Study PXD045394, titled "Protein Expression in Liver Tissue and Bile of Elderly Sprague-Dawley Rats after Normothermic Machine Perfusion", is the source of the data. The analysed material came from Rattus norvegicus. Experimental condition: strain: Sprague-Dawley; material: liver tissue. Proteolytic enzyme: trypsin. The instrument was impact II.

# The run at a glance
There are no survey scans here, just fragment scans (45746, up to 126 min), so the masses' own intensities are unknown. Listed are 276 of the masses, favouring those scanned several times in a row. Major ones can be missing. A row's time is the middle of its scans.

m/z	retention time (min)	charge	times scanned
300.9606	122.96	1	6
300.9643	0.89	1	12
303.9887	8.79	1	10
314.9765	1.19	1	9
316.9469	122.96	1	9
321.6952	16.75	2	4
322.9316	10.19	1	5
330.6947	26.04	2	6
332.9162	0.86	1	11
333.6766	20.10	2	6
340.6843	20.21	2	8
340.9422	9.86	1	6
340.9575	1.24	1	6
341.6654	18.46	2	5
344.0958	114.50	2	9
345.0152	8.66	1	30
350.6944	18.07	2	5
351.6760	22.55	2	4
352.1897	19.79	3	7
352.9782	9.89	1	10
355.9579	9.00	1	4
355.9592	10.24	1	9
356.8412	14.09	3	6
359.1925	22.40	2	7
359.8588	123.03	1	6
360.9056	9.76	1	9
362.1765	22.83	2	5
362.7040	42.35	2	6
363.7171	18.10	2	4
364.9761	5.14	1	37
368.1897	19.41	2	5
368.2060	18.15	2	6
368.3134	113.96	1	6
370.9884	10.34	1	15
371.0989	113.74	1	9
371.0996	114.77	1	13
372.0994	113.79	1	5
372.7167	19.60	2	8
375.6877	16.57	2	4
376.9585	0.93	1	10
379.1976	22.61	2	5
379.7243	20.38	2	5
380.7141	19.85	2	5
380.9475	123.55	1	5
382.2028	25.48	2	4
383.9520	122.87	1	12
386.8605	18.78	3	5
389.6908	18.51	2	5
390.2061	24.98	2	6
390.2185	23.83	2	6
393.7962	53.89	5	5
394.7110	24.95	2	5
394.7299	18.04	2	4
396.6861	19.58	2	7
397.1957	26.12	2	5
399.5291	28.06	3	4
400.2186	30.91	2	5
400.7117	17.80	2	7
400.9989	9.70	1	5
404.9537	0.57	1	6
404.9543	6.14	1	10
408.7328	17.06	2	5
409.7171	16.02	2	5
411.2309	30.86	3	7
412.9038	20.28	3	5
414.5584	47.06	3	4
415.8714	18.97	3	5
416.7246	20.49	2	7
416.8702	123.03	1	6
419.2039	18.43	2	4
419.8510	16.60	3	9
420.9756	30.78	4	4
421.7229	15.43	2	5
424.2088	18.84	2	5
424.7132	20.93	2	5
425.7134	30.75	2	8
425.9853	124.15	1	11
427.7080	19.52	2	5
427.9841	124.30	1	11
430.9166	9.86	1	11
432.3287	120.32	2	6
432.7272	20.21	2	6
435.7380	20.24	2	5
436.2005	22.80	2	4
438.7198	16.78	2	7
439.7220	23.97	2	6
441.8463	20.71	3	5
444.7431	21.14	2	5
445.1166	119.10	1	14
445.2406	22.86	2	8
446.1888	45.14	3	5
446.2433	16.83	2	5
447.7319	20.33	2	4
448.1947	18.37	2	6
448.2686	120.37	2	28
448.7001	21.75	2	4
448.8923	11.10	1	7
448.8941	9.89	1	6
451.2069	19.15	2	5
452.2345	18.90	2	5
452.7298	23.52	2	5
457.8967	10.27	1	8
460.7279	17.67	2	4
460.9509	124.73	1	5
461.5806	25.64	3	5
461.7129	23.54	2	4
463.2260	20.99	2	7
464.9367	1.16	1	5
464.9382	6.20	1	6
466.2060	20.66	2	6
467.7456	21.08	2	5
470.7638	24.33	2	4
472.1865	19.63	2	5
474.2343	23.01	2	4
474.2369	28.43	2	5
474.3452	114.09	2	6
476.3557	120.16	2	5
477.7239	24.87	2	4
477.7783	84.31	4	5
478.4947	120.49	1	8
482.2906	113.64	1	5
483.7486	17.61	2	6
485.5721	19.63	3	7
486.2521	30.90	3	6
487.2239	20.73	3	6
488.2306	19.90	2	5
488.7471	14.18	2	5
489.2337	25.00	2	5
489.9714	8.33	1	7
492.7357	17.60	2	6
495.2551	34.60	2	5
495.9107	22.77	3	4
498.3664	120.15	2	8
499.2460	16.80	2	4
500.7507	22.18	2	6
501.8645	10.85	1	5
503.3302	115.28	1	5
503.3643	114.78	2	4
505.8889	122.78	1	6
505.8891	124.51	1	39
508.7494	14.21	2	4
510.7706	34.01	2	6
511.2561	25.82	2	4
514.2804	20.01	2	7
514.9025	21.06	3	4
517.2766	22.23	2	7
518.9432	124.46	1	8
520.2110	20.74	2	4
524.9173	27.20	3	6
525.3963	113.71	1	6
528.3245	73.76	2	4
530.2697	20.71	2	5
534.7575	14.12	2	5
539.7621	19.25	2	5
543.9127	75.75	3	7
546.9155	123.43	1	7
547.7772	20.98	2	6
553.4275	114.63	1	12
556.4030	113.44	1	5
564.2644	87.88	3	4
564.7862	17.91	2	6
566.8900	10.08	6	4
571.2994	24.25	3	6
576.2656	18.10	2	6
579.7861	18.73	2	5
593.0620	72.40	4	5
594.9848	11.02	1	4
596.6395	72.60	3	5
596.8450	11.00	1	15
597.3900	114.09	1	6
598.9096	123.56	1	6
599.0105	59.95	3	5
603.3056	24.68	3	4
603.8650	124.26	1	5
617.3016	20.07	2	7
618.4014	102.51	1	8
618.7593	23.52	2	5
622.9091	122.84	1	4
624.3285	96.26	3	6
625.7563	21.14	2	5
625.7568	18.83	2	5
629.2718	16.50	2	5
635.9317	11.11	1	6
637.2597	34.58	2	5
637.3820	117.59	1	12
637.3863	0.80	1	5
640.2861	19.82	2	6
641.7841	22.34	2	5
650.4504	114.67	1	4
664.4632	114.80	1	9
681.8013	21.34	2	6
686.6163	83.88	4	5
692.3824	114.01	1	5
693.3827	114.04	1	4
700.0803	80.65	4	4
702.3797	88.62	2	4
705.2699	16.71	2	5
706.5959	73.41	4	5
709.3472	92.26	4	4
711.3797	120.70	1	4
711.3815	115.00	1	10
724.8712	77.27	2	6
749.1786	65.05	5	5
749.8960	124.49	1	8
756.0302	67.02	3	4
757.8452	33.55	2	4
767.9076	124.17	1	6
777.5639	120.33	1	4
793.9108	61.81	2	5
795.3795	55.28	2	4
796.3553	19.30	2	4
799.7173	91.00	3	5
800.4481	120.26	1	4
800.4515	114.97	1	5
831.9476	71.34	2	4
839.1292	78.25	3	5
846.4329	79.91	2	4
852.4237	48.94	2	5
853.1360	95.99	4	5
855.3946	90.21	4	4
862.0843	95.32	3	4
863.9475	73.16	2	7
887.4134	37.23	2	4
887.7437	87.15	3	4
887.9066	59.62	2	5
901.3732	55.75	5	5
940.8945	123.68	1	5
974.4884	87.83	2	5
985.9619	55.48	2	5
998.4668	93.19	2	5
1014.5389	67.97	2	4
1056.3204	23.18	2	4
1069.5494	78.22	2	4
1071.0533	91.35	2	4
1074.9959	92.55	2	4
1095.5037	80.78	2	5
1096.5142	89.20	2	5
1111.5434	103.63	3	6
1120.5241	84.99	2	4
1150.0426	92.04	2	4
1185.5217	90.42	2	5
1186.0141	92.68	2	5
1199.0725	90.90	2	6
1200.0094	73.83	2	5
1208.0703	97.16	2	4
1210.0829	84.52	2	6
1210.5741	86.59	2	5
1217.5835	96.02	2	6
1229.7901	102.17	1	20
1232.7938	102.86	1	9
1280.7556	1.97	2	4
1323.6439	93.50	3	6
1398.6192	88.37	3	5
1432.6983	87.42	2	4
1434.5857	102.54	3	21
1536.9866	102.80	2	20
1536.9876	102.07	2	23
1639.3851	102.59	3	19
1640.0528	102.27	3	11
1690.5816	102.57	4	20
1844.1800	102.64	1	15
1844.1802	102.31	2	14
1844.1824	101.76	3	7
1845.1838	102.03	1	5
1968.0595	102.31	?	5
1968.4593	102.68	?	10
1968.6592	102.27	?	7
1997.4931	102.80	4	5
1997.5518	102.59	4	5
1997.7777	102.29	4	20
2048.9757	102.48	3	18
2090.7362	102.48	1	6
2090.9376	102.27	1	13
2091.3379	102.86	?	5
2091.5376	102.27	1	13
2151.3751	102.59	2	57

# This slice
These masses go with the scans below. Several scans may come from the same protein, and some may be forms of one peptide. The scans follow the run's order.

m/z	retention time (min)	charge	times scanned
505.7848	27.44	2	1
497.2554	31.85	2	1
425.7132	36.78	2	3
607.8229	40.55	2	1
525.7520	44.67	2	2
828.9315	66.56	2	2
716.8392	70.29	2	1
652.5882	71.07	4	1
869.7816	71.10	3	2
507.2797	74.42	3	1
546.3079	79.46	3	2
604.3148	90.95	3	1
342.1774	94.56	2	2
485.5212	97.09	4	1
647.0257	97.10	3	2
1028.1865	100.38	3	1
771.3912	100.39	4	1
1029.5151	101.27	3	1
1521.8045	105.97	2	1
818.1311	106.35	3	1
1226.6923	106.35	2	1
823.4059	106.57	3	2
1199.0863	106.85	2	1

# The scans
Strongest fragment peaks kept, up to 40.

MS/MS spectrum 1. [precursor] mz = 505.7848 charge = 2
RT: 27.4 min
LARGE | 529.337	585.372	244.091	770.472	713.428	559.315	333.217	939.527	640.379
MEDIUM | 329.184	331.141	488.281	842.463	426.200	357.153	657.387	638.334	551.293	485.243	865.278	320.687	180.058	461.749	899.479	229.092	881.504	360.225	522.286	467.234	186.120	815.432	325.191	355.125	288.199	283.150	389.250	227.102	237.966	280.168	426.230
Peptide: APEQPVTLR
Confidence: 0.99
Identified fragments: 288.199 y2, 389.250 y3, 585.372 y5, 713.428 y6, 842.463 y7, 939.527 y8, 426.200 b4, 461.749 y8-NH3++

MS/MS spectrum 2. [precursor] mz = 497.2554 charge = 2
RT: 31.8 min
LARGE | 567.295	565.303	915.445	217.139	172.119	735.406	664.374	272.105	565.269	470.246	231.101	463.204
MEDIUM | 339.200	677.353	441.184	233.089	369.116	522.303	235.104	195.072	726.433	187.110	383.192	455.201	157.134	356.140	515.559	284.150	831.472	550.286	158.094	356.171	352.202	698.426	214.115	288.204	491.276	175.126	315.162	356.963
Peptide: EEAVNYLR
Confidence: 0.98
Identified fragments: 288.204 y2, 565.303 y4, 664.374 y5, 735.406 y6, 158.094 y1-NH3, 231.101 a2

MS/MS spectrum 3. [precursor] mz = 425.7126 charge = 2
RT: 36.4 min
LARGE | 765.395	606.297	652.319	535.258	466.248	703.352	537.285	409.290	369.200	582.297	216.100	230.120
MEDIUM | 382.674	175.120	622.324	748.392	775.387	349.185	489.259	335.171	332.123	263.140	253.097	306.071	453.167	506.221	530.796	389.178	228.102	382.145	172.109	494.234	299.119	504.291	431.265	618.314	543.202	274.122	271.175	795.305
Peptide: FPAWSSR
Confidence: 0.99
Identified fragments: 175.120 y1, 349.185 y3, 535.258 y4, 606.297 y5, 703.352 y6

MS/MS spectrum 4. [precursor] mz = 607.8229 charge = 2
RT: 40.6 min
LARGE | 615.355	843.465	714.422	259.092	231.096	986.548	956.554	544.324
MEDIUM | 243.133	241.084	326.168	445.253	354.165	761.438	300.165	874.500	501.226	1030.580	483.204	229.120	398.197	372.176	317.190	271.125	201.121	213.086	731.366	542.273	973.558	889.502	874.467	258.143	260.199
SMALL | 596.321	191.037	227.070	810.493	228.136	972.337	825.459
Peptide: EEIEVAVQAAR
Confidence: 0.99
Identified fragments: 317.190 y3, 445.253 y4, 544.324 y5, 615.355 y6, 714.422 y7, 843.465 y8, 956.554 y9, 259.092 b2, 372.176 b3, 501.226 b4, 300.165 y3-NH3, 825.459 y8-H2O, 241.084 b2-H2O, 354.165 b3-H2O, 483.204 b4-H2O, 231.096 a2, 228.136 int VQ, 243.133 int EI

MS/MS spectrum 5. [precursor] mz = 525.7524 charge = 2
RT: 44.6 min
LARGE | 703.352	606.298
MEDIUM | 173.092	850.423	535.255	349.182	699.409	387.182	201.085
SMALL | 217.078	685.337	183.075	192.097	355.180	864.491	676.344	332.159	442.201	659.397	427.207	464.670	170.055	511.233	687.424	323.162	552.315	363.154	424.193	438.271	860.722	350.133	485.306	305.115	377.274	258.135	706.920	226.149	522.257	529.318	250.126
Relative to scan 3, this peptide measures about 200.08 Da heavier. Shared peaks include that scan's y3, y4, y5 and y6.
Peptide: EAFPAWSSR
Confidence: 0.99
Identified fragments: 349.182 y3, 535.255 y4, 606.298 y5, 703.352 y6, 850.423 y7, 201.085 b2, 332.159 y3-NH3, 685.337 y6-H2O, 183.075 b2-H2O, 173.092 a2

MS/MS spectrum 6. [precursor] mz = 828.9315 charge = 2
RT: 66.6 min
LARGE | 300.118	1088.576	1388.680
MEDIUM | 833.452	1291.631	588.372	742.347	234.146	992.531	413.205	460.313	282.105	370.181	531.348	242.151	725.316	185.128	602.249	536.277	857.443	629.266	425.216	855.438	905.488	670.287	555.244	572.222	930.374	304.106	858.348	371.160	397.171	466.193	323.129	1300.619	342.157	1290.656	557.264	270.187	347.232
Peptide: VGIPSDPSANMGALISK
Confidence: 0.99
Identified fragments: 234.146 y2, 347.232 y3, 460.313 y4, 531.348 y5, 588.372 y6, 833.452 y8, 1088.576 y11, 1290.656 y13, 536.277 y11-NH3++, 242.151 int GAL, 300.118 int PSD, 371.160 int DPSA, 397.171 int PSDP, 413.205 int IPSD, 555.244 int PSDPSA

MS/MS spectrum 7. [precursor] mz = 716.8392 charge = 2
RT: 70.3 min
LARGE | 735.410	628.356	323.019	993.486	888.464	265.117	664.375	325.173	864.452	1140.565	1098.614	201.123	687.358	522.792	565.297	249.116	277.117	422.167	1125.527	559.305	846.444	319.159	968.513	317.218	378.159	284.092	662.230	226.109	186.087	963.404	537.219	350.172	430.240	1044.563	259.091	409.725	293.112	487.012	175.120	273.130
Peptide: EYFEEAVNYLR
Confidence: 0.99
Identified fragments: 175.120 y1, 664.375 y5, 735.410 y6, 864.452 y7, 993.486 y8, 1140.565 y9, 293.112 b2, 846.444 y7-H2O, 422.167 b3-H2O, 265.117 a2

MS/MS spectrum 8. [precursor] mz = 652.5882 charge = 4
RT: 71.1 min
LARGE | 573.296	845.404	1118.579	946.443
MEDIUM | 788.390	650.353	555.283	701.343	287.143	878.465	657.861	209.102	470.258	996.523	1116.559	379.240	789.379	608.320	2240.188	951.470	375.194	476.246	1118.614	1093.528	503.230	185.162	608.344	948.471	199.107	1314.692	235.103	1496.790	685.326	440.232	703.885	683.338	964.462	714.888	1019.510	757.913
Peptide: VGEALVSHPEVPVISFTGSQPTAER
Confidence: 0.99
Identified fragments: 375.194 y3, 476.246 y4, 573.296 y5, 788.390 y7, 845.404 y8, 946.443 y9, 1093.528 y10, 470.258 b5, 1019.510 b10, 1118.579 b11, 608.320 b12++, 1314.692 b13, 657.861 b13++, 757.913 b15++, 555.283 y5-H2O, 683.338 y6-H2O, 1496.790 b15-H2O, 199.107 int PT

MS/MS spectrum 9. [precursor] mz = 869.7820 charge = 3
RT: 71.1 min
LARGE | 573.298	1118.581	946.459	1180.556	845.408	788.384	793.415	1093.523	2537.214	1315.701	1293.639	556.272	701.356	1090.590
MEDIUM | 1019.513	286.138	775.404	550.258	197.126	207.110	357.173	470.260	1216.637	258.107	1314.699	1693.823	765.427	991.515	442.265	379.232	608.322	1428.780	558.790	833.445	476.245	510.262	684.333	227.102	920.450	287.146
Same neutral mass as scan 8, in a different charge state and at about the same time. The peaks in common include scan 8's b12++, b13, y4, y5, y7, y8, y9 and y10.
Peptide: VGEALVSHPEVPVISFTGSQPTAER
Confidence: 0.99
Identified fragments: 476.245 y4, 573.298 y5, 701.356 y6, 788.384 y7, 845.408 y8, 946.459 y9, 1093.523 y10, 1180.556 y11, 1293.639 y12, 286.138 b3, 357.173 b4, 470.260 b5, 793.415 b8, 1019.513 b10, 510.262 b10++, 1118.581 b11, 608.322 b12++, 1314.699 b13, 556.272 y5-NH3, 684.333 y6-NH3, 775.404 b8-H2O, 442.265 a5, 765.427 a8, 991.515 a10, 1090.590 a11, 197.126 int VP, 227.102 int PE, 258.107 int GEA

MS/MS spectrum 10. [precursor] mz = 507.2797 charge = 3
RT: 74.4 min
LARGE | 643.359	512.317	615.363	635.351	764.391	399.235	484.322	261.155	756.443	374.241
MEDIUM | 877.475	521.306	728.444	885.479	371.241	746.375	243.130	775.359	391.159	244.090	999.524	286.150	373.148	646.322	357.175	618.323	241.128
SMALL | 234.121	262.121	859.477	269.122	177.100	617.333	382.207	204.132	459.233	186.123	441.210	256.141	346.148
Peptide: RELLMLENFIGGK
Confidence: 0.99
Identified fragments: 204.132 y2, 261.155 y3, 374.241 y4, 521.306 y5, 635.351 y6, 764.391 y7, 877.475 y8, 286.150 b2, 399.235 b3, 512.317 b4, 643.359 b5, 756.443 b6, 885.479 b7, 999.524 b8, 186.123 y2-H2O, 618.323 y6-NH3, 746.375 y7-H2O, 269.122 b2-NH3, 382.207 b3-NH3, 371.241 a3, 484.322 a4, 615.363 a5, 728.444 a6, 244.090 int EN, 357.175 int LEN, 373.148 int ENF-H2O, 391.159 int ENF

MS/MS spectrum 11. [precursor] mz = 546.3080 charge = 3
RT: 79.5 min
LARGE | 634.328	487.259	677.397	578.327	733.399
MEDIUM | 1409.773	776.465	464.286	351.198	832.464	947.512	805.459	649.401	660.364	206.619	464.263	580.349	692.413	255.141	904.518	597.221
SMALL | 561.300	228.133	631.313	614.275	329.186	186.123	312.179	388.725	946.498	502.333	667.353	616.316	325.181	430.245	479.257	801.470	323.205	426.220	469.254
Peptide: AGVPPGVINVVFGTGPR
Confidence: 0.99
Identified fragments: 329.186 y3, 430.245 y4, 487.259 y5, 634.328 y6, 733.399 y7, 832.464 y8, 946.498 y9, 1409.773 y14, 228.133 b3, 325.181 b4, 479.257 b6, 578.327 b7, 805.459 b9, 904.518 b10, 255.141 y2-NH3, 206.619 y4-H2O++, 469.254 y5-H2O, 616.316 y6-H2O, 351.198 int GVPP, 464.286 int PPGVI

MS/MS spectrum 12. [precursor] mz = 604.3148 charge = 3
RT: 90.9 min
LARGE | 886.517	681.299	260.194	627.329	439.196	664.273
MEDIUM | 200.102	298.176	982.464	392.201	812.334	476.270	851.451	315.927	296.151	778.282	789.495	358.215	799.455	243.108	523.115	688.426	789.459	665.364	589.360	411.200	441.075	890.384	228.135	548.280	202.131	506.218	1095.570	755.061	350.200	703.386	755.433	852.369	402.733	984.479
Peptide: NQAGYFMLPTVITDIK
Confidence: 0.99
Identified fragments: 260.194 y2, 476.270 y4, 589.360 y5, 688.426 y6, 789.459 y7, 886.517 y8, 243.108 b2, 681.299 b6, 812.334 b7, 664.273 b6-NH3, 298.176 int PTV, 392.201 int FML, 439.196 int AGYF, 627.329 int PTVITD

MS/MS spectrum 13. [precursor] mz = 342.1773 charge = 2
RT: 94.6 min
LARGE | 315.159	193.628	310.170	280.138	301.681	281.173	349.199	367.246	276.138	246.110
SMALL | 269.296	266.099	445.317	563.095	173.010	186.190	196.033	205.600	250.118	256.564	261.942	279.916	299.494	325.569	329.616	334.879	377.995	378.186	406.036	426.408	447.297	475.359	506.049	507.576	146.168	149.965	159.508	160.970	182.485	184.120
Peptide: AHAEGAK
Confidence: 0.40
Identified fragments: 280.138 b3

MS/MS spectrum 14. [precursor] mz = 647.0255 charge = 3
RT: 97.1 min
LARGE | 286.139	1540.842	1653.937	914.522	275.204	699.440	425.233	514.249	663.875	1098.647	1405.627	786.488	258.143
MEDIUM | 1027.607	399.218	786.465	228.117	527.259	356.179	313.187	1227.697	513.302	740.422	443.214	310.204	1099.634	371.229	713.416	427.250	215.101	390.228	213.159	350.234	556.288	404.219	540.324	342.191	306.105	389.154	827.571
Peptide: DGLLDVVEALQSPLVDKK
Confidence: 0.99
Identified fragments: 275.204 y2, 390.228 y3, 699.440 y6, 786.465 y7, 914.522 y8, 1027.607 y9, 1098.647 y10, 1227.697 y11, 663.875 y12++, 713.416 y13++, 1540.842 y14, 1653.937 y15, 286.139 b3, 399.218 b4, 514.249 b5, 258.143 a3, 371.229 a4, 213.159 int LV, 215.101 int DV, 313.187 int ALQ, 425.233 int PLVD, 427.250 int LDVV, 443.214 int DVVE

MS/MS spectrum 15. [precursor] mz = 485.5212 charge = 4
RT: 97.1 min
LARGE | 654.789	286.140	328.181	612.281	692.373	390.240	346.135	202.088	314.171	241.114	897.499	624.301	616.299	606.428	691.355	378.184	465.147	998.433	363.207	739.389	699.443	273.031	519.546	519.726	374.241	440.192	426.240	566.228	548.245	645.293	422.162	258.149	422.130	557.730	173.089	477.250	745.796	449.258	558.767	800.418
Peptide: DGLLDVVEALQSPLVDKK
Confidence: 0.60
Identified fragments: 390.240 y3, 699.443 y6, 286.140 b3, 897.499 y8-NH3, 449.258 y8-NH3++, 258.149 a3

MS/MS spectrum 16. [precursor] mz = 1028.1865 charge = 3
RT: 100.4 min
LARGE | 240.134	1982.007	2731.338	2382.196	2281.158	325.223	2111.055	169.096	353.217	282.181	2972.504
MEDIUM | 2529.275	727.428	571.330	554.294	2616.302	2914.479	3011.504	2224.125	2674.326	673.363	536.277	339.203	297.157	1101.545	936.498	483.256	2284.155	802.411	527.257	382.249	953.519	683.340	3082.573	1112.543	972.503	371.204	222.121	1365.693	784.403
Peptide: APALGGSFTGLEPMGLIWAMEPERPLWR
Confidence: 0.99
Identified fragments: 571.330 y4, 727.428 y5, 953.519 y7, 1982.007 y16, 2111.055 y17, 2224.125 y18, 2281.158 y19, 2382.196 y20, 2529.275 y21, 2616.302 y22, 1365.693 y24++, 2914.479 y26, 3011.504 y27, 169.096 b2, 240.134 b3, 353.217 b4, 554.294 b7, 802.411 b9, 972.503 b11, 1101.545 b12, 936.498 y7-NH3, 222.121 b3-H2O, 536.277 b7-H2O, 683.340 b8-H2O, 784.403 b9-H2O, 325.223 a4, 3082.573 parent, 282.181 int PAL, 339.203 int PALG, 371.204 int IWA, 483.256 int PALGGS

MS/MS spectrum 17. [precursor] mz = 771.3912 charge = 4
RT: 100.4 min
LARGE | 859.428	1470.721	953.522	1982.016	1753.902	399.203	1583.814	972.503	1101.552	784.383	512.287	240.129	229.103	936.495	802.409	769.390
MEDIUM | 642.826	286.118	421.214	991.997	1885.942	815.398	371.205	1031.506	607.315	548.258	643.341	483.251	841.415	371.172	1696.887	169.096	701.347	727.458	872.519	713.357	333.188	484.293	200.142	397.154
The same neutral mass as scan 16, at another charge and at about the same time. Shared peaks include scan 16's b2, b3, b9, b11, b12, y7 and y16.
Peptide: APALGGSFTGLEPMGLIWAMEPERPLWR
Confidence: 0.90
Identified fragments: 953.522 y7, 607.315 y9++, 642.826 y10++, 1470.721 y11, 1583.814 y12, 1696.887 y13, 1753.902 y14, 1982.016 y16, 169.096 b2, 240.129 b3, 701.347 b8, 802.409 b9, 859.428 b10, 972.503 b11, 1101.552 b12, 936.495 y7-NH3, 784.383 b9-H2O, 841.415 b10-H2O, 286.118 int PMG, 371.205 int IWA, 399.203 int PMGL, 483.251 int PALGGS, 512.287 int PMGLI

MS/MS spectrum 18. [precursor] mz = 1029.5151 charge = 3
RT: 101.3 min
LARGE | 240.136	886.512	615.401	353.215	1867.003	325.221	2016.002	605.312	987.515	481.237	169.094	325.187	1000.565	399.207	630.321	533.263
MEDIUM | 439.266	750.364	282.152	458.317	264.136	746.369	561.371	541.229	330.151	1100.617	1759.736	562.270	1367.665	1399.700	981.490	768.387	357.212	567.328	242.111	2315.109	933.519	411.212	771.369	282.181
Peptide: APALGGSFAGLEPMGLLWAMEPERPFWR
Confidence: 0.90
Identified fragments: 605.312 y4, 987.515 y7, 2016.002 y16, 2315.109 y19, 1367.665 y24++, 169.094 b2, 240.136 b3, 353.215 b4, 325.221 a4, 282.181 int PAL, 399.207 int PMGL

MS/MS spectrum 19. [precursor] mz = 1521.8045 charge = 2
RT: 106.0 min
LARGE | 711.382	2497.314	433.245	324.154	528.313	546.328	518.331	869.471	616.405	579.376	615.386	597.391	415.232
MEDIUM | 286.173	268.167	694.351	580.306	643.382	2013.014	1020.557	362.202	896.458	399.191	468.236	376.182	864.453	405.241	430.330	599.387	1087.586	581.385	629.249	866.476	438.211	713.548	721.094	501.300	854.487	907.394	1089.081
Peptide: ATLFLPPEPGPFPGIIDLFGVGGGLLEYR
Confidence: 0.90
Identified fragments: 580.306 y4, 864.453 y8, 1020.557 y10, 1087.586 y21++, 2497.314 y24, 286.173 b3, 433.245 b4, 546.328 b5, 643.382 b6, 869.471 b8, 268.167 b3-H2O, 415.232 b4-H2O, 528.313 b5-H2O, 518.331 a5, 615.386 a6, 324.154 int PPE

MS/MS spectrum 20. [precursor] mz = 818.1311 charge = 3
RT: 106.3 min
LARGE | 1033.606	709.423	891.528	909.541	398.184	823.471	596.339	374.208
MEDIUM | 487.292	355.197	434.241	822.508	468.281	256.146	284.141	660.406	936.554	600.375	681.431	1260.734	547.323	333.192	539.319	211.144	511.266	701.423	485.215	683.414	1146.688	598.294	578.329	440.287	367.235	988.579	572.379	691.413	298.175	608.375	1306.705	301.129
Peptide: TPVGIAGLISPWNLPLYLLTWK
Confidence: 0.98
Identified fragments: 333.192 y2, 434.241 y3, 547.323 y4, 660.406 y5, 823.471 y6, 936.554 y7, 1033.606 y8, 1146.688 y9, 1260.734 y10, 298.175 b3, 355.197 b4, 468.281 b5, 539.319 b6, 596.339 b7, 709.423 b8, 822.508 b9, 909.541 b10, 1306.705 b13, 578.329 b7-H2O, 691.413 b8-H2O, 891.528 b10-H2O, 988.579 b11-H2O, 440.287 a5, 681.431 a8, 211.144 int LP, 256.146 int PW-CO, 284.141 int PW, 301.129 int WN, 367.235 int PVGI, 374.208 int PLY, 398.184 int PWN, 485.215 int SPWN, 487.292 int LPLY, 511.266 int PWNL, 600.375 int PLYLL, 701.423 int PLYLLT

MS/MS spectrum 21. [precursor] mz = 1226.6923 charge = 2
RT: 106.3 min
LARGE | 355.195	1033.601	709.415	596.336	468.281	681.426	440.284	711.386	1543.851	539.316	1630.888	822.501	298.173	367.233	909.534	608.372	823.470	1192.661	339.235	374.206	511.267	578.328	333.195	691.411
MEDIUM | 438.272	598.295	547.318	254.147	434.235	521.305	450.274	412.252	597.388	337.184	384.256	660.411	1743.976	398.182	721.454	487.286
The same neutral mass as scan 20, in a different charge state and at about the same time. Recurring here: scan 20's b9, b10, y2, y3, y4, y5, y6 and y8.
Peptide: TPVGIAGLISPWNLPLYLLTWK
Confidence: 0.99
Identified fragments: 333.195 y2, 434.235 y3, 547.318 y4, 660.411 y5, 823.470 y6, 1033.601 y8, 1543.851 y12, 1630.888 y13, 1743.976 y14, 298.173 b3, 355.195 b4, 468.281 b5, 539.316 b6, 596.336 b7, 709.415 b8, 822.501 b9, 909.534 b10, 1192.661 b12, 337.184 b4-H2O, 450.274 b5-H2O, 521.305 b6-H2O, 578.328 b7-H2O, 691.411 b8-H2O, 440.284 a5, 681.426 a8, 254.147 int PVG, 367.233 int PVGI, 374.206 int PLY, 398.182 int PWN, 487.286 int LPLY

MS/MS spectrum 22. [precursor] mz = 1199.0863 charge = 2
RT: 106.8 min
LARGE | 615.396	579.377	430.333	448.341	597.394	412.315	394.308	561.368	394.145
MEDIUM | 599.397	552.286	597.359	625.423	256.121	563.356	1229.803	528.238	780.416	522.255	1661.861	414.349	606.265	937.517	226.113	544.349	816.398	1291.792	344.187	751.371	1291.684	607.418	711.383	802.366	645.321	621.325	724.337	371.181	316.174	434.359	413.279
Peptide: FDMVQDPMAALETLLTLGFER
Confidence: 0.25
Identified fragments: 621.325 y5, 1661.861 y15, 394.145 b3

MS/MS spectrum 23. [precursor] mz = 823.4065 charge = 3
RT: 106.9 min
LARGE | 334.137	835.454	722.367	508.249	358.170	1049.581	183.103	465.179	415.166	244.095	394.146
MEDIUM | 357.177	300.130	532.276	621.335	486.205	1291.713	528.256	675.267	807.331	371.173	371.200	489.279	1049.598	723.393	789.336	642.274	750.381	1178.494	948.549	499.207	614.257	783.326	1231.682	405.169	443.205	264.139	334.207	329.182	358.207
Peptide: AFDMVQDPMAALETLLTLGFER
Confidence: 0.90
Identified fragments: 508.249 y4, 621.335 y5, 835.454 y7, 948.549 y8, 1049.598 y9, 1291.713 y11, 334.137 b3, 465.179 b4, 807.331 b7, 789.336 b7-H2O, 371.173 int PMAA, 415.166 int DPMA

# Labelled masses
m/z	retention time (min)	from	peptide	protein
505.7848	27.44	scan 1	APEQPVTLR	Acot2
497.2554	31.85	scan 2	EEAVNYLR	Acot2 (or a close relative)
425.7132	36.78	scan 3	FPAWSSR	Aldh8a1
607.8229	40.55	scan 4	EEIEVAVQAAR	Aldh8a1
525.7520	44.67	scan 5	EAFPAWSSR	Aldh8a1
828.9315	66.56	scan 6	VGIPSDPSANMGALISK	Aldh8a1
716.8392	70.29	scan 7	EYFEEAVNYLR	Acot2 (or a close relative)
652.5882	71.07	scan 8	VGEALVSHPEVPVISFTGSQPTAER	Aldh8a1
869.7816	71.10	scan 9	VGEALVSHPEVPVISFTGSQPTAER	Aldh8a1
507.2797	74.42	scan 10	RELLMLENFIGGK	Aldh8a1
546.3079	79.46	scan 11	AGVPPGVINVVFGTGPR	Aldh8a1
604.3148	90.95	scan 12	NQAGYFMLPTVITDIK	Aldh8a1
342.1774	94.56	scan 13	AHAEGAK (only a guess)	Aldh8a1, if the peptide is right
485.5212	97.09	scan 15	DGLLDVVEALQSPLVDKK (uncertain)	Acot2, if the peptide is right
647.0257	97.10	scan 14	DGLLDVVEALQSPLVDKK	Acot2
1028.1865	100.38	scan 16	APALGGSFTGLEPMGLIWAMEPERPLWR	Acot2
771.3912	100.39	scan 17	APALGGSFTGLEPMGLIWAMEPERPLWR	Acot2
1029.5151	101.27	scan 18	APALGGSFAGLEPMGLLWAMEPERPFWR	a variant or close relative of Acot2
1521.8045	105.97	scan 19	ATLFLPPEPGPFPGIIDLFGVGGGLLEYR	a variant or close relative of Acot2
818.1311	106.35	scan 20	TPVGIAGLISPWNLPLYLLTWK	Aldh8a1
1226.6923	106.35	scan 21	TPVGIAGLISPWNLPLYLLTWK	Aldh8a1
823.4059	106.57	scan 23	AFDMVQDPMAALETLLTLGFER	Cutc
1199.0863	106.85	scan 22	FDMVQDPMAALETLLTLGFER (only a guess)	Cutc, if the peptide is right

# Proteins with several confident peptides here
- Scans 1, 2, 7, 14, 16, 17, 18 and 19: 7 peptides of Acyl-coenzyme A thioesterase 2, mitochondrial (Acot2, O55171) or of its close relatives. Scan 15 may belong here too.
- Scans 3, 4, 5, 6, 8, 9, 10, 11, 12, 20 and 21: 9 peptides of 2-aminomuconic semialdehyde dehydrogenase (Aldh8a1, D3ZXY4). These scans cover residues 5-17, 45-64, 143-164, 197-238, 316-332 and 367-382 of its 487 residues. Scan 13 may belong here too.